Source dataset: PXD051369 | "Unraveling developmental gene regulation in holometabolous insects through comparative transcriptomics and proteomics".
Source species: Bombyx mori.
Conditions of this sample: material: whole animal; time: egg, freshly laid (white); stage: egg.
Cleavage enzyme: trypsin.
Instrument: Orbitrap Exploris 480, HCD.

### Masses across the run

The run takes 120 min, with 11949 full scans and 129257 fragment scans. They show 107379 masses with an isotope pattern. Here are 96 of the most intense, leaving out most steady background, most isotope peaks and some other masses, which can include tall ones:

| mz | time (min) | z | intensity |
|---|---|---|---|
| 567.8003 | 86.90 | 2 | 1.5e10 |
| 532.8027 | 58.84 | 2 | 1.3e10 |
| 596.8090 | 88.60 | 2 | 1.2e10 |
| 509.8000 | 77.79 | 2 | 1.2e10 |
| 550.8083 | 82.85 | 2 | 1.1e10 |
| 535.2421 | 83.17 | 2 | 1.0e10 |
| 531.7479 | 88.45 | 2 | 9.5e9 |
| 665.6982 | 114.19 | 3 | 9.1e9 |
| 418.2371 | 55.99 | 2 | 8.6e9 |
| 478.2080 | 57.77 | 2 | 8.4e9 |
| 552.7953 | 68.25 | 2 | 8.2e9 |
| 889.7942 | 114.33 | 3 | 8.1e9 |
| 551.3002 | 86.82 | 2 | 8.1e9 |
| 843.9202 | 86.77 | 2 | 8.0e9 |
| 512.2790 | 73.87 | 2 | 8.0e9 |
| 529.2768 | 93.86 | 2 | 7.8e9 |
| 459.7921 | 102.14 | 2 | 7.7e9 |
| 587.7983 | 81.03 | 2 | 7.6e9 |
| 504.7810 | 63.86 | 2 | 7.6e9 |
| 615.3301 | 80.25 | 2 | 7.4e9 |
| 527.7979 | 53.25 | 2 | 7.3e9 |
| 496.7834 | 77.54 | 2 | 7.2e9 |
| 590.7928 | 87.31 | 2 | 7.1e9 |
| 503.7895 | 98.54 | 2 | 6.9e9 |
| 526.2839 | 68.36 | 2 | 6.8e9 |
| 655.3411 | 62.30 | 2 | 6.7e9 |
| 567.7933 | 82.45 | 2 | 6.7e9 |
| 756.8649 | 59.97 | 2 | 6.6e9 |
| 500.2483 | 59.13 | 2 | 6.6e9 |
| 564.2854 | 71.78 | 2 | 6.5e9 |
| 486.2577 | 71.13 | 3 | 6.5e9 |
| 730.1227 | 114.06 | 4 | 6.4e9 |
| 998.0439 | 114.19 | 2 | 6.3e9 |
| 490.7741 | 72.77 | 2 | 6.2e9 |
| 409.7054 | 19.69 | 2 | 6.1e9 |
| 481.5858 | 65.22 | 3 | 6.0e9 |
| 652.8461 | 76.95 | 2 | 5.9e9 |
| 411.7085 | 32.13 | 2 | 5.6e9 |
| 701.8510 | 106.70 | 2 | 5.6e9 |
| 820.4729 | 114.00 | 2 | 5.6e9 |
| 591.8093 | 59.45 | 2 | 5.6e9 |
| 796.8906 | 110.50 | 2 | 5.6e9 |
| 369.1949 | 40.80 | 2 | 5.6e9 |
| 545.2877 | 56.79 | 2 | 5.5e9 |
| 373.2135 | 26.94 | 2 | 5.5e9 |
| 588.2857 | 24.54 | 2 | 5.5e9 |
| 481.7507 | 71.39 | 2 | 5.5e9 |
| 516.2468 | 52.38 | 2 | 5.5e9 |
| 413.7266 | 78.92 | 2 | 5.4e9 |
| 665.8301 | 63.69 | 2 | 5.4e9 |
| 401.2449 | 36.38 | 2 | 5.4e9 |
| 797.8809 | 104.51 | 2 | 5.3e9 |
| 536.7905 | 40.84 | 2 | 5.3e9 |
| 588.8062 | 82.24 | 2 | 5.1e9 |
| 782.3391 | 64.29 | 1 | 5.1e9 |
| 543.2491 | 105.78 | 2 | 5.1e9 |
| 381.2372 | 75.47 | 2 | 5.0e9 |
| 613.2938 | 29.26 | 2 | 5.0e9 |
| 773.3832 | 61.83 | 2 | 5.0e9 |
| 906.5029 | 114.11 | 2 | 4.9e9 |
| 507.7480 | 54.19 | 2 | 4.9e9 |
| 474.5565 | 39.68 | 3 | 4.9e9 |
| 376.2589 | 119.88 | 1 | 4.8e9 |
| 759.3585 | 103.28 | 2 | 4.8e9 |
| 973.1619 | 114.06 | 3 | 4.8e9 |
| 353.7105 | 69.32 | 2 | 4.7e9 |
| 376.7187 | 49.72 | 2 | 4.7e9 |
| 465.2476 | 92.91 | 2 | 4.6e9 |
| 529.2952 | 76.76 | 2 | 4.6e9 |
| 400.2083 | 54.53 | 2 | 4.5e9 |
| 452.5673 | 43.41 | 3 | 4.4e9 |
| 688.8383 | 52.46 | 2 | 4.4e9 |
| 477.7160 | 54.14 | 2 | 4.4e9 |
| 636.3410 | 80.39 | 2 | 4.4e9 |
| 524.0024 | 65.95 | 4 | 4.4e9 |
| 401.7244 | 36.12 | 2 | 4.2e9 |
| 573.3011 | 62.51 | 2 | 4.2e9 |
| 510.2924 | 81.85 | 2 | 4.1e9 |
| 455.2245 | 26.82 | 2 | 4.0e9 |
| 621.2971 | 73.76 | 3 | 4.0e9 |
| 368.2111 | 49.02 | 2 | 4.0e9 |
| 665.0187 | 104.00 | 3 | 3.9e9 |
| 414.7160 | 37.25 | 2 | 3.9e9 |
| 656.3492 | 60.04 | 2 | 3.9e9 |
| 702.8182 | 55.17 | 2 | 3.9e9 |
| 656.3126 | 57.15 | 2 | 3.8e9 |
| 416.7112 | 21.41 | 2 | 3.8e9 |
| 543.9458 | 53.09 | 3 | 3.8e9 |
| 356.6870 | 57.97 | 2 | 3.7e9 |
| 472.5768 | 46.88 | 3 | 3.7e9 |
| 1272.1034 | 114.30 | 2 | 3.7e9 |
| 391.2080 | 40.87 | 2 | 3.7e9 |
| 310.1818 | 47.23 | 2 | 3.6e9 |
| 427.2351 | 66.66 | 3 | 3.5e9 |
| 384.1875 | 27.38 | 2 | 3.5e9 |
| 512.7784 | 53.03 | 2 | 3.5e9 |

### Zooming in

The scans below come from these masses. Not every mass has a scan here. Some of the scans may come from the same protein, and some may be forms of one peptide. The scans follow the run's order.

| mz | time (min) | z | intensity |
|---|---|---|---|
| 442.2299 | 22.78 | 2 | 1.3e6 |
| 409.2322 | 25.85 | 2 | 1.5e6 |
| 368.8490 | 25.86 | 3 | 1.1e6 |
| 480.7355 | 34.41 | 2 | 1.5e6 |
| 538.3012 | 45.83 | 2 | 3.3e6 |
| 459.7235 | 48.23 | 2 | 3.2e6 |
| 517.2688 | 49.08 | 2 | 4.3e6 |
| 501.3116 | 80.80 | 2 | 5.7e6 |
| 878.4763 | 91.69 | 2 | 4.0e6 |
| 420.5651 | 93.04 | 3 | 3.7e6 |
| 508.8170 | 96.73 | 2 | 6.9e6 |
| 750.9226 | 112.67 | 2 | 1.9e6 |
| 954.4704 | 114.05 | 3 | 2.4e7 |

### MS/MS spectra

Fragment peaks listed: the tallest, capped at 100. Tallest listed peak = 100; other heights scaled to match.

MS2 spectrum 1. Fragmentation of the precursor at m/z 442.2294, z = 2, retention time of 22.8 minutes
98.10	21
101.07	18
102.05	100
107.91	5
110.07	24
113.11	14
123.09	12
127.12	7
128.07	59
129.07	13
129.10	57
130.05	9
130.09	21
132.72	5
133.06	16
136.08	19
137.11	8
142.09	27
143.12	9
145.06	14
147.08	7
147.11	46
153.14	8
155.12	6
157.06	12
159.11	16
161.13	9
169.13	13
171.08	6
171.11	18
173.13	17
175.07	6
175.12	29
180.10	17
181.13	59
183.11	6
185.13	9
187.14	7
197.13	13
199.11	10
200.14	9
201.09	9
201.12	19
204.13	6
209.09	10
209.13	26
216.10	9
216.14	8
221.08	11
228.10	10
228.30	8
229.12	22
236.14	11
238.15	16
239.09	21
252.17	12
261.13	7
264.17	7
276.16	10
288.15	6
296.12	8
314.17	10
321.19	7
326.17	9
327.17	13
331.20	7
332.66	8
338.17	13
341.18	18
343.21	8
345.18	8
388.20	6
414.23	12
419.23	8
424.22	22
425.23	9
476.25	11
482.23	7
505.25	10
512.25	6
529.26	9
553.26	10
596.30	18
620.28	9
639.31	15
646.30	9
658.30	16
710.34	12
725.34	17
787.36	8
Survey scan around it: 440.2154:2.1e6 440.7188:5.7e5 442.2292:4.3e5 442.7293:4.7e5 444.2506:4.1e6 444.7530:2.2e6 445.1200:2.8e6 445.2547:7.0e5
Candidates, best first: no reliable match

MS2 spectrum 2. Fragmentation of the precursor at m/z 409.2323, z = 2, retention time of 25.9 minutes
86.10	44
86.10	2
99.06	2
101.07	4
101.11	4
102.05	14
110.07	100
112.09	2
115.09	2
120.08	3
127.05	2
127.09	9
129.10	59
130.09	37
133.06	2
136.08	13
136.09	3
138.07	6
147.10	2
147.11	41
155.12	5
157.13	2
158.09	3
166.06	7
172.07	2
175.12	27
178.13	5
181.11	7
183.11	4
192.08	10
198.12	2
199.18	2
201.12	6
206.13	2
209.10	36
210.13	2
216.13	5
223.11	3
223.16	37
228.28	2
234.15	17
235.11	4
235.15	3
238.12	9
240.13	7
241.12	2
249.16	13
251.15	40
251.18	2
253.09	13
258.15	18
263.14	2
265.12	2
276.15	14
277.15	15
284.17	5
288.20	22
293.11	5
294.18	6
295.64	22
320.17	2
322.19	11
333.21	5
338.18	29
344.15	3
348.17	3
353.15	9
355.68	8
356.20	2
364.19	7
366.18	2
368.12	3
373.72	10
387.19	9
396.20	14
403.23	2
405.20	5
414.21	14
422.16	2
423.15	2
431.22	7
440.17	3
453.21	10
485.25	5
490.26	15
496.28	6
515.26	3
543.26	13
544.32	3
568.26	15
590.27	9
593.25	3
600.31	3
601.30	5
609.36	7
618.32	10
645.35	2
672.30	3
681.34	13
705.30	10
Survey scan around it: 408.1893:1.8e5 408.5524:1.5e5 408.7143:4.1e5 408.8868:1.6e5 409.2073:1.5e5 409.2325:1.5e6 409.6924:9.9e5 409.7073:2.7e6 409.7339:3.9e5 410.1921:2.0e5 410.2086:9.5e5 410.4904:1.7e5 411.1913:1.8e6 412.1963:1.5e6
Candidates, best first:
* AHIYVSK: 0.99
Source protein: Alpha-amylase (A0A8R2DKI0)
Peak assignments: 86.10: immonium L/I | 101.11: immonium K | 110.07: immonium H | 129.10: y1-18 | 130.09: y1-17 | 136.08: immonium Y | 147.11: y1 | 181.11: a2 | 209.10: b2 | 216.13: y2-18 | 234.15: y2 | 322.19: b3 | 333.21: y3 | 373.72: y6^2 | 414.21: int HIY | 485.25: b4 | 496.28: y4 | 609.36: y5

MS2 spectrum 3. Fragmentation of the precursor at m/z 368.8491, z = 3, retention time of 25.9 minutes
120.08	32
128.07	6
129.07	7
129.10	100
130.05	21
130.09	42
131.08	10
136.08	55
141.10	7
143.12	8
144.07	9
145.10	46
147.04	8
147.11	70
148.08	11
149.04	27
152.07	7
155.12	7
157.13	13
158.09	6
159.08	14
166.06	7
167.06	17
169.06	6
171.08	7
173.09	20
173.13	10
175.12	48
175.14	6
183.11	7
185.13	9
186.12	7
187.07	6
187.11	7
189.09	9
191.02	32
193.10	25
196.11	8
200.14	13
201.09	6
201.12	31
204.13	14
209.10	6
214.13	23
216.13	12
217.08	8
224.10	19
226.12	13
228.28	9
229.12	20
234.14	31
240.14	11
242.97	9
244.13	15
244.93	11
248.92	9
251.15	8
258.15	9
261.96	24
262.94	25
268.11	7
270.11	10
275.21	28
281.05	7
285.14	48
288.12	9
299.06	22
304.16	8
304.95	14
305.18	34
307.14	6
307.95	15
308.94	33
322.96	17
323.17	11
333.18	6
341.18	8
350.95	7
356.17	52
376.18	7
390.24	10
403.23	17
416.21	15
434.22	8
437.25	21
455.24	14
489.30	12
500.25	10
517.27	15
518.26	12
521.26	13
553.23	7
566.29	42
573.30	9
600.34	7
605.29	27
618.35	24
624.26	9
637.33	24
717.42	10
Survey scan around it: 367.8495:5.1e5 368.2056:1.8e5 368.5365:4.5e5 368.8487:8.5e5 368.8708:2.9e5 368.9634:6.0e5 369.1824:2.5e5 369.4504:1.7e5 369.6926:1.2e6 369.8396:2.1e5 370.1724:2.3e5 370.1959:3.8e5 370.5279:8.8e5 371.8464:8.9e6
Candidates, best first:
* FHAVESEASK: 0.99
Source protein: Mitochondrial import inner membrane translocase subunit TIM44 (A0A8R2ATN2)
Peak assignments: 120.08: immonium F | 129.10: y1-18 | 130.09: y1-17 | 147.11: y1 | 209.10: y4-17^2 | 216.13: y2-18 | 234.14: y2 | 270.11: int SEA-18 | 285.14: b2 | 288.12: int SEA | 305.18: y3 | 356.17: b3 | 416.21: y4-18 | 434.22: y4 | 455.24: b4 | 521.26: y5

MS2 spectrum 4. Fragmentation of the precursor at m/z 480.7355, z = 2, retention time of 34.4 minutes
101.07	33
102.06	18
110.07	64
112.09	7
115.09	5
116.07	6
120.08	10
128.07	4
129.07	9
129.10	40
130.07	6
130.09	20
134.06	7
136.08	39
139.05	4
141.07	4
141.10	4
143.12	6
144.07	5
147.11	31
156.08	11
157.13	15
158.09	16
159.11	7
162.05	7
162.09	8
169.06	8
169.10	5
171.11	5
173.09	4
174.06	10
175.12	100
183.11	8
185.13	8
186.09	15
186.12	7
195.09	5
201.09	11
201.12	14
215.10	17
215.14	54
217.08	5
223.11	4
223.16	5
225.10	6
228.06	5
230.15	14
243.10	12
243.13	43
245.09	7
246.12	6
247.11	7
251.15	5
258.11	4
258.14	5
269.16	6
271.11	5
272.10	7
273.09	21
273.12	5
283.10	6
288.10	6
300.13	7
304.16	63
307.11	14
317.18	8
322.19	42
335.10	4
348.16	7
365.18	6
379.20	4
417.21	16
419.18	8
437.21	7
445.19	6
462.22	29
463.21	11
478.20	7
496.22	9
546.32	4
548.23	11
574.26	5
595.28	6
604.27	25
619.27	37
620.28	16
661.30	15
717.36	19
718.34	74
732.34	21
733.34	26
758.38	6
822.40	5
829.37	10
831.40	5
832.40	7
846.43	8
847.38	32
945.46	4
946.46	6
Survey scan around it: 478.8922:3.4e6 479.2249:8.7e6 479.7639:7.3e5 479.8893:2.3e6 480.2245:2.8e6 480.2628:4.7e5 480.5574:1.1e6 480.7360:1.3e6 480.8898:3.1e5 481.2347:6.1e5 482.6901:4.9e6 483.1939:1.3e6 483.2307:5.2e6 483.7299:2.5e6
Candidates, best first:
* IEVAEDER: 0.99
Source protein: Mitochondrial import inner membrane translocase subunit TIM44 (A0A8R2ATN2)
Peak assignments: 102.06: immonium E | 112.09: immonium R-17 | 158.09: y1-17 | 175.12: y1 | 215.14: a2 | 243.13: b2 | 304.16: y2 | 419.18: y3 | 548.23: y4 | 619.27: y5 | 718.34: y6 | 829.37: y7-18 | 847.38: y7

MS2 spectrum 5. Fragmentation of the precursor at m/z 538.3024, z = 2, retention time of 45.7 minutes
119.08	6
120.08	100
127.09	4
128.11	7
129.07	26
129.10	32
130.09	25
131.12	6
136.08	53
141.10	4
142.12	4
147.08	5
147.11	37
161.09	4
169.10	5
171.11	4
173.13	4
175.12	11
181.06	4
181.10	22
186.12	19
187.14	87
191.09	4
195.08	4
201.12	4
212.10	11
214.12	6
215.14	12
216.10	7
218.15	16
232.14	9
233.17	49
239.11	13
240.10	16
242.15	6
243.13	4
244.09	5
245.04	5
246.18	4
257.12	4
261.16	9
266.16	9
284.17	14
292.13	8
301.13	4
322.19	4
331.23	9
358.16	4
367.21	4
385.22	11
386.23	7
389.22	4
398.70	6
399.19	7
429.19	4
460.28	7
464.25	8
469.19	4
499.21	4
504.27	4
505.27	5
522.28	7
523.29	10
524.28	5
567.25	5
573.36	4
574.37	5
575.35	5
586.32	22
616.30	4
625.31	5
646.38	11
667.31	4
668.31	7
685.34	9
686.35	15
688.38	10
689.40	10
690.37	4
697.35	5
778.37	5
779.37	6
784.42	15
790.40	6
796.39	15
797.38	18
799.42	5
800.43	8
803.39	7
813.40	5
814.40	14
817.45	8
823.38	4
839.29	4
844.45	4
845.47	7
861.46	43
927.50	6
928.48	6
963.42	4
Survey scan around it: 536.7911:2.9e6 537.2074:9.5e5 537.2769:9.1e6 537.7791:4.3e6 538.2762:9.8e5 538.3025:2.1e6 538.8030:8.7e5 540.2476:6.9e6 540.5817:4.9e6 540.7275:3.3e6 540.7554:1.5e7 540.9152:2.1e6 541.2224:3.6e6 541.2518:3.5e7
Candidates, best first:
* TISQATEVVK: 0.95
Source protein: Mitochondrial import inner membrane translocase subunit TIM44 (A0A8R2ATN2)
Peak assignments: 129.10: y1-18 | 130.09: y1-17 | 147.11: y1 | 187.14: a2 | 215.14: b2 | 246.18: y2 | 575.35: y5 | 646.38: y6 | 813.40: b8-17 | 844.45: y8-17 | 861.46: y8

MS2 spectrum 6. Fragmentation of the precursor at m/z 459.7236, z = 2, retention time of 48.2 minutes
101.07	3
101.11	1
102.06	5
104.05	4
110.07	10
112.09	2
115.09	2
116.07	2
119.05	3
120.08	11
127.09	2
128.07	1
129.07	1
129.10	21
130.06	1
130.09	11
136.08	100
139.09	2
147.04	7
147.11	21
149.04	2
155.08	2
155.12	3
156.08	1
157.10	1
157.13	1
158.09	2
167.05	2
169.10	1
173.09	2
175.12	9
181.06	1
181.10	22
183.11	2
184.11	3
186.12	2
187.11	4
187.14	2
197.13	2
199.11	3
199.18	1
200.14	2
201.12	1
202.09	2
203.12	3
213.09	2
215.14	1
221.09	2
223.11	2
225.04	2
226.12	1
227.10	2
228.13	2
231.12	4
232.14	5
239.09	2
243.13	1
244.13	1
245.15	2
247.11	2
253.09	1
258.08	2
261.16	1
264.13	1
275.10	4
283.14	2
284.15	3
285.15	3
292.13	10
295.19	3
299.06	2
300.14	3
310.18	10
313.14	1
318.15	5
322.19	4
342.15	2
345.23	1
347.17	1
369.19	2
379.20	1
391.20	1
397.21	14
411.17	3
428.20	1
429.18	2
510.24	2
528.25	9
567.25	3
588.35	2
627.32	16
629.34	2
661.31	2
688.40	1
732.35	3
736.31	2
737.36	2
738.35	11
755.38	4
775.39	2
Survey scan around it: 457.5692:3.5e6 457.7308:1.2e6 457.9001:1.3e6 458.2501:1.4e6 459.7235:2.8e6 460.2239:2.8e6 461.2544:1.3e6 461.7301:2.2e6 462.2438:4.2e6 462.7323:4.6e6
Candidates, best first:
* YQVMSYK: 0.99
Source protein: Alpha-amylase (A0A8R2DKI0)
Peak assignments: 101.07: immonium Q | 101.11: immonium K | 104.05: immonium M | 129.10: y1-18 | 130.09: y1-17 | 136.08: immonium Y | 147.11: y1 | 200.14: int QV-28 | 203.12: int VM-28 | 228.13: int QV | 231.12: int VM | 264.13: a2 | 275.10: b2-17 | 292.13: b2 | 300.14: int VMS-18 | 310.18: y2 | 318.15: int VMS | 369.19: y6-18^2 | 379.20: y3-18 | 391.20: b3 | 397.21: y3 | 510.24: y4-18 | 528.25: y4 | 627.32: y5 | 737.36: y6-18 | 738.35: y6-17 | 755.38: y6

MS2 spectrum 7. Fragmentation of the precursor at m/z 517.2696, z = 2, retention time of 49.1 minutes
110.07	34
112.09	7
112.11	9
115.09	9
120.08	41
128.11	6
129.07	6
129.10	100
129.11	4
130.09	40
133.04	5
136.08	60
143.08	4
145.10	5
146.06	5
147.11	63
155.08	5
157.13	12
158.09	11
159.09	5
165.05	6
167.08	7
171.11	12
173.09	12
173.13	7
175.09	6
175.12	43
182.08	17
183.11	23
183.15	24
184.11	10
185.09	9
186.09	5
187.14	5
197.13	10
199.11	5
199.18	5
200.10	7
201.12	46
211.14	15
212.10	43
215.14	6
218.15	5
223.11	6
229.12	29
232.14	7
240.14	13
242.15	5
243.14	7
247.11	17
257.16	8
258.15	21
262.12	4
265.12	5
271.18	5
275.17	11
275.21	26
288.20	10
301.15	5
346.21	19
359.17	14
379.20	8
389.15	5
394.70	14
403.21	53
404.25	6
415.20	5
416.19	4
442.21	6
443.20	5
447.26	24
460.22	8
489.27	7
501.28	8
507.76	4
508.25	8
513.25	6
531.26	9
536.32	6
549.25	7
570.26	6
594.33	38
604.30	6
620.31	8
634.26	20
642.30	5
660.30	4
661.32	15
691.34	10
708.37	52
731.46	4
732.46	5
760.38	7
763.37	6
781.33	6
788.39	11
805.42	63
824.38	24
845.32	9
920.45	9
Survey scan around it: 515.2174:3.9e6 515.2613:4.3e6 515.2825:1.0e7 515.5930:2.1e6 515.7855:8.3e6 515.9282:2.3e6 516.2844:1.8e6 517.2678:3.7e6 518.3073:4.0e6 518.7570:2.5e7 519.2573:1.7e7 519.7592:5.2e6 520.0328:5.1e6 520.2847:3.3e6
Candidates, best first:
* IDPNFTAQK: 0.99
Source protein: Mitochondrial import inner membrane translocase subunit TIM44 (A0A8R2ATN2)
Peak assignments: 120.08: immonium F | 129.10: y1-18 | 130.09: y1-17 | 147.11: y1 | 201.12: a2 | 229.12: b2 | 257.16: y2-18 | 258.15: y2-17 | 275.17: y2 | 301.15: int TAQ | 346.21: y3 | 359.17: int PNF | 394.70: y7-17^2 | 403.21: y7^2 | 447.26: y4 | 460.22: int PNFT | 531.26: int PNFTA | 570.26: b5-17 | 594.33: y5 | 691.34: y6-17 | 708.37: y6 | 805.42: y7 | 920.45: y8

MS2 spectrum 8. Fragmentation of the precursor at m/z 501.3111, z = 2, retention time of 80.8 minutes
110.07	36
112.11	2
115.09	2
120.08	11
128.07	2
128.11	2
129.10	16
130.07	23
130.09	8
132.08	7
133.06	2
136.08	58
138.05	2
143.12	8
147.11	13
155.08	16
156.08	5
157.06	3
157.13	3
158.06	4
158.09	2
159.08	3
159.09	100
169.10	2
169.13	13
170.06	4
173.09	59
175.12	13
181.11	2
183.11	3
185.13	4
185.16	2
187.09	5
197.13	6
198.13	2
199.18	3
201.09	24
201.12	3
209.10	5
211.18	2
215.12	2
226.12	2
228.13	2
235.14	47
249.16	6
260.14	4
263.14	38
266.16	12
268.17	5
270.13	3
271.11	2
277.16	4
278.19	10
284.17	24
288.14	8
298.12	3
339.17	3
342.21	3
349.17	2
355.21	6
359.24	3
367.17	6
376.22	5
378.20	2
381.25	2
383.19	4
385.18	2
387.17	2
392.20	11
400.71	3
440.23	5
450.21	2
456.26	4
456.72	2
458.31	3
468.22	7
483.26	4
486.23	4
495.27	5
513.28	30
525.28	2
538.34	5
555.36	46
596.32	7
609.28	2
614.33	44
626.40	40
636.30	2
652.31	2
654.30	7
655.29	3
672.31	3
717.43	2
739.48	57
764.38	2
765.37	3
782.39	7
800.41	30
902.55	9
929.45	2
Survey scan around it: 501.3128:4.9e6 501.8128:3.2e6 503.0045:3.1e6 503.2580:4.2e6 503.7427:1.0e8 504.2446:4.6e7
Candidates, best first:
* VYIAPVALR: 0.99
Source protein: Mitochondrial import inner membrane translocase subunit TIM44 (A0A8R2ATN2)
Peak assignments: 136.08: immonium Y | 158.09: y1-17 | 175.12: y1 | 235.14: a2 | 263.14: b2 | 268.17: int APV | 278.19: y5^2 | 342.21: y3-17 | 359.24: y3 | 376.22: b3 | 381.25: int IAPV | 458.31: y4 | 538.34: y5-17 | 555.36: y5 | 626.40: y6 | 739.48: y7 | 902.55: y8

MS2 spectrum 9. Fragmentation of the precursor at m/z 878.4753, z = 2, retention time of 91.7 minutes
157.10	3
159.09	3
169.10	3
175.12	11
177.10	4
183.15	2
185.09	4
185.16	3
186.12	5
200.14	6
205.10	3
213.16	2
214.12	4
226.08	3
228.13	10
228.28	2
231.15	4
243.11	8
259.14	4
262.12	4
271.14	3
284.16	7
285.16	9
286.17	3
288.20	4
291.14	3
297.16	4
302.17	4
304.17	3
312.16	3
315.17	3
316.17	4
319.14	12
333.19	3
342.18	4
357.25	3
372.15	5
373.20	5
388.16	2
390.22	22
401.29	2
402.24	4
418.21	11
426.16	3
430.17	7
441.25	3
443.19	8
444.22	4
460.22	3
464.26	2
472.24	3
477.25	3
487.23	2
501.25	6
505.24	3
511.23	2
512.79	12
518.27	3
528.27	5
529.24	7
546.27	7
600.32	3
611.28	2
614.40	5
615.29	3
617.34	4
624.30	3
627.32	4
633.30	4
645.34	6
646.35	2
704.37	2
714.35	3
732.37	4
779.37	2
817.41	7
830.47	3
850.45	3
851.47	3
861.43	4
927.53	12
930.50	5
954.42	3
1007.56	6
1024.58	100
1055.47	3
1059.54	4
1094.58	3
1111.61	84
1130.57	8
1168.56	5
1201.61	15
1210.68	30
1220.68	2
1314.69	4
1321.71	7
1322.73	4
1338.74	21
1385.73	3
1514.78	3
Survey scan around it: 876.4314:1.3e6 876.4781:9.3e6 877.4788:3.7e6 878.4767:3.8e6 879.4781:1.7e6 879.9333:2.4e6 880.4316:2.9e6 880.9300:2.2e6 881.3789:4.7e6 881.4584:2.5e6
Candidates, best first:
* GFGGVQVSPPSENVIIR: 0.99
Source protein: Alpha-amylase (A0A8R2DKI0)
Peak assignments: 157.10: int GV | 175.12: y1 | 177.10: a2 | 185.09: int SP | 185.16: int VI-28 | 186.12: int NV-28 | 200.14: int VQ-28 | 205.10: b2 | 213.16: int VI | 214.12: int NV | 228.13: int VQ | 262.12: b3 | 284.16: int VSP | 288.20: y2 | 291.14: a4 | 297.16: int QVS-18 | 315.17: int QVS | 319.14: b4 | 342.18: int GGVQ | 390.22: a5 | 401.29: y3 | 418.21: b5 | 464.26: y8^2 | 512.79: y9^2 | 518.27: a6 | 529.24: b6-17 | 546.27: b6 | 614.40: y5 | 624.30: int PPSENV | 627.32: b7-18 | 645.34: b7 | 704.37: a8 | 714.35: b8-18 | 732.37: b8 | 830.47: y7 | 927.53: y8 | 1007.56: y9-17 | 1024.58: y9 | 1094.58: y10-17 | 1111.61: y10 | 1210.68: y11 | 1321.71: y12-17 | 1338.74: y12

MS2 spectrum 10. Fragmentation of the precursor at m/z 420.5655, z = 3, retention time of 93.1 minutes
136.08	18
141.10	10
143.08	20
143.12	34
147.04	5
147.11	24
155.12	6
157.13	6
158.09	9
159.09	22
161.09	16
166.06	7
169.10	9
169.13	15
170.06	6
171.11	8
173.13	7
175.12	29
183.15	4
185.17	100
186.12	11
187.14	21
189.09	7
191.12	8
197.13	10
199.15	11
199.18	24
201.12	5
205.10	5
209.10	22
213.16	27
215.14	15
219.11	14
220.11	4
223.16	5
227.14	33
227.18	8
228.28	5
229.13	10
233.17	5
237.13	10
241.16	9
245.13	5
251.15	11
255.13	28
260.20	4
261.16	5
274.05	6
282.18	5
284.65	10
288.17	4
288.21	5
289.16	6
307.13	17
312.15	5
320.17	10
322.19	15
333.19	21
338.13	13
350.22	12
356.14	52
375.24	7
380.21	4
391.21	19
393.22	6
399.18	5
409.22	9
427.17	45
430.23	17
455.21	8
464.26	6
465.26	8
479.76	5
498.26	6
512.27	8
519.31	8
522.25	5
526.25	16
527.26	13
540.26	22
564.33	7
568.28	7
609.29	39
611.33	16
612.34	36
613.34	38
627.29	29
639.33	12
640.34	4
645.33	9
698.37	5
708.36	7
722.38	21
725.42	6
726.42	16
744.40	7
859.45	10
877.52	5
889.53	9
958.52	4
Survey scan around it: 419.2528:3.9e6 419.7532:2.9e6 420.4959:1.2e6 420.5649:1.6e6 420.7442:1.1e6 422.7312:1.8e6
Candidates, best first:
* STIVHLFEWK: 0.90
Source protein: Alpha-amylase (A0A8R2DKI0)
Peak assignments: 147.11: y1 | 159.09: immonium W | 161.09: a2 | 189.09: b2 | 333.19: y2 | 430.23: y6^2 | 479.76: y7^2 | 722.38: y5 | 859.45: y6 | 958.52: y7

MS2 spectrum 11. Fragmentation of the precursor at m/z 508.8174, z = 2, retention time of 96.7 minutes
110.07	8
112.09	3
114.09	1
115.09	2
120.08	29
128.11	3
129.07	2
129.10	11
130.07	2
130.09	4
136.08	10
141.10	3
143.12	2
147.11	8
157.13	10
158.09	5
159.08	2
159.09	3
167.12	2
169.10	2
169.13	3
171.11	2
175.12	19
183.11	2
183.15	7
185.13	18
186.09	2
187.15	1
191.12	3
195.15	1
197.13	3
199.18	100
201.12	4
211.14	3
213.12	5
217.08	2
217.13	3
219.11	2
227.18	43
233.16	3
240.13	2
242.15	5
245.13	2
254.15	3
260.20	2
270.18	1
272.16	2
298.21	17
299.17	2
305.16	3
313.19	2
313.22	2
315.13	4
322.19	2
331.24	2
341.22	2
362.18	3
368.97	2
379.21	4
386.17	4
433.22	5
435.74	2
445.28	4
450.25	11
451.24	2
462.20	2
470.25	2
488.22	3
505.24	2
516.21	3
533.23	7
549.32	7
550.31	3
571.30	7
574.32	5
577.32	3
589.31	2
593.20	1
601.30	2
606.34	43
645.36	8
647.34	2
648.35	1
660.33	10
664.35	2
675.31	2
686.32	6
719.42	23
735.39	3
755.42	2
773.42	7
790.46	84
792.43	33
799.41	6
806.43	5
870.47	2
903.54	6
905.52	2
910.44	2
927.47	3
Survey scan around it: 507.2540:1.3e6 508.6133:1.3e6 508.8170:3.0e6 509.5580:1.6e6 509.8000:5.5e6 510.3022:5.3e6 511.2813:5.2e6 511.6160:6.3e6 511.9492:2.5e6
Candidates, best first:
* LIALGVAGFR: 0.99
Source protein: Alpha-amylase (A0A8R2DKI0)
Peak assignments: 112.09: immonium R-17 | 120.08: immonium F | 129.07: int AG | 143.12: int LG-28 | 157.13: int IA-28 | 158.09: y1-17 | 171.11: int LG | 175.12: y1 | 185.13: int IA | 199.18: a2 | 227.18: b2 | 242.15: int ALG | 270.18: int LGV | 298.21: b3 | 305.16: y2-17 | 322.19: y2 | 341.22: int ALGV | 362.18: y3-17 | 379.21: y3 | 433.22: y4-17 | 450.25: y4 | 549.32: y5 | 589.31: y6-17 | 606.34: y6 | 719.42: y7 | 790.46: y8 | 903.54: y9
Further peaks fit a co-eluting peptide: LIFAENAIK, 2+, precursor 509.80. Ions: 147.11: y1 | 260.20: y2 | 331.24: y3 | 445.28: b4 | 574.32: y5 | 645.36: y6 | 792.43: y7 | 905.52: y8

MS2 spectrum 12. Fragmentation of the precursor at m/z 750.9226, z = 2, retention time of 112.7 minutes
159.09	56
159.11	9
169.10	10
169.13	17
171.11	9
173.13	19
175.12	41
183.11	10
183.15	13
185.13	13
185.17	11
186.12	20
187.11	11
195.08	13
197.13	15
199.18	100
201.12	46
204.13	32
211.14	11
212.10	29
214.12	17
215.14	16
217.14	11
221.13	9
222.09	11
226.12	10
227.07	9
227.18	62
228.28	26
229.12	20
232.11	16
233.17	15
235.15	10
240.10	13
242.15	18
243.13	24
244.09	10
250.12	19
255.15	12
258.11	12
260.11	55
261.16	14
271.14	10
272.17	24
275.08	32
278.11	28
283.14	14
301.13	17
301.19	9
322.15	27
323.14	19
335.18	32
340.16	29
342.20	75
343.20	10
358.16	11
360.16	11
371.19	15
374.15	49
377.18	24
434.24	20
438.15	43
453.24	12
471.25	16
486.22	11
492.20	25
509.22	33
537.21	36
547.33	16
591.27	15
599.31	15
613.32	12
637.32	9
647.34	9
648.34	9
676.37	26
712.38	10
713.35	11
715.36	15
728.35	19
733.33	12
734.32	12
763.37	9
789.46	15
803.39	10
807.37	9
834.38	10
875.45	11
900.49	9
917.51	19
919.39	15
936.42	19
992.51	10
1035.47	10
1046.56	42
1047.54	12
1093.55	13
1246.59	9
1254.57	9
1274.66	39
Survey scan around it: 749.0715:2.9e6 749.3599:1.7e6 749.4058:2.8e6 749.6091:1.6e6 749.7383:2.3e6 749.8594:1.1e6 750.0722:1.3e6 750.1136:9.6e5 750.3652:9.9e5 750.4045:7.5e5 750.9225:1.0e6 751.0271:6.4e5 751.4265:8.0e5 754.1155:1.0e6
Candidates, best first:
* ILDIEQIELVMGK: 0.99
Source protein: Mitochondrial import inner membrane translocase subunit TIM44 (A0A8R2ATN2)
Peak assignments: 186.12: y2-18 | 187.11: y2-17 | 199.18: a2 | 204.13: y2 | 227.18: b2 | 335.18: y3 | 342.20: b3 | 358.16: int DIE | 371.19: int IEQ | 434.24: y4 | 471.25: int LDIE | 547.33: y5 | 676.37: y6 | 712.38: b6 | 789.46: y7 | 900.49: y8-17 | 917.51: y8 | 1046.56: y9 | 1274.66: y11

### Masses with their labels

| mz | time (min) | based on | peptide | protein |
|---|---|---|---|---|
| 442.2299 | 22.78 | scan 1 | no label | - |
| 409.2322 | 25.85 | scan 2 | AHIYVSK | Alpha-amylase (A0A8R2DKI0) |
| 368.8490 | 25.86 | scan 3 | FHAVESEASK | Mitochondrial import inner membrane translocase subunit TIM44 (A0A8R2ATN2) |
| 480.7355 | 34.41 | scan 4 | IEVAEDER | Mitochondrial import inner membrane translocase subunit TIM44 (A0A8R2ATN2) |
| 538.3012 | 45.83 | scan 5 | TISQATEVVK | Mitochondrial import inner membrane translocase subunit TIM44 (A0A8R2ATN2) |
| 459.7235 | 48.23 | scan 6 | YQVMSYK | Alpha-amylase (A0A8R2DKI0) |
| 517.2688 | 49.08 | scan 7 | IDPNFTAQK | Mitochondrial import inner membrane translocase subunit TIM44 (A0A8R2ATN2) |
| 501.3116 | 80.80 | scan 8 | VYIAPVALR | Mitochondrial import inner membrane translocase subunit TIM44 (A0A8R2ATN2) |
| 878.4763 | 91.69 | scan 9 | GFGGVQVSPPSENVIIR | Alpha-amylase (A0A8R2DKI0) |
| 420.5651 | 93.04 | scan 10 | STIVHLFEWK | Alpha-amylase (A0A8R2DKI0) |
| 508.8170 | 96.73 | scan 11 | LIALGVAGFR | Alpha-amylase (A0A8R2DKI0) |
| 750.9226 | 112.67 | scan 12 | ILDIEQIELVMGK | Mitochondrial import inner membrane translocase subunit TIM44 (A0A8R2ATN2) |
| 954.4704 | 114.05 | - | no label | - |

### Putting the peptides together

- Scans 2, 6, 9, 10 and 11: 5 peptides of Alpha-amylase (A0A8R2DKI0). These scans cover residues 31-40, 56-72, 84-90, 201-210 and 476-482 of its 505 residues.
- Scans 3, 4, 5, 7, 8 and 12: 6 peptides of Mitochondrial import inner membrane translocase subunit TIM44 (A0A8R2ATN2). These scans cover residues 93-102, 167-176, 188-196, 199-206, 290-298 and 353-365 of its 436 residues.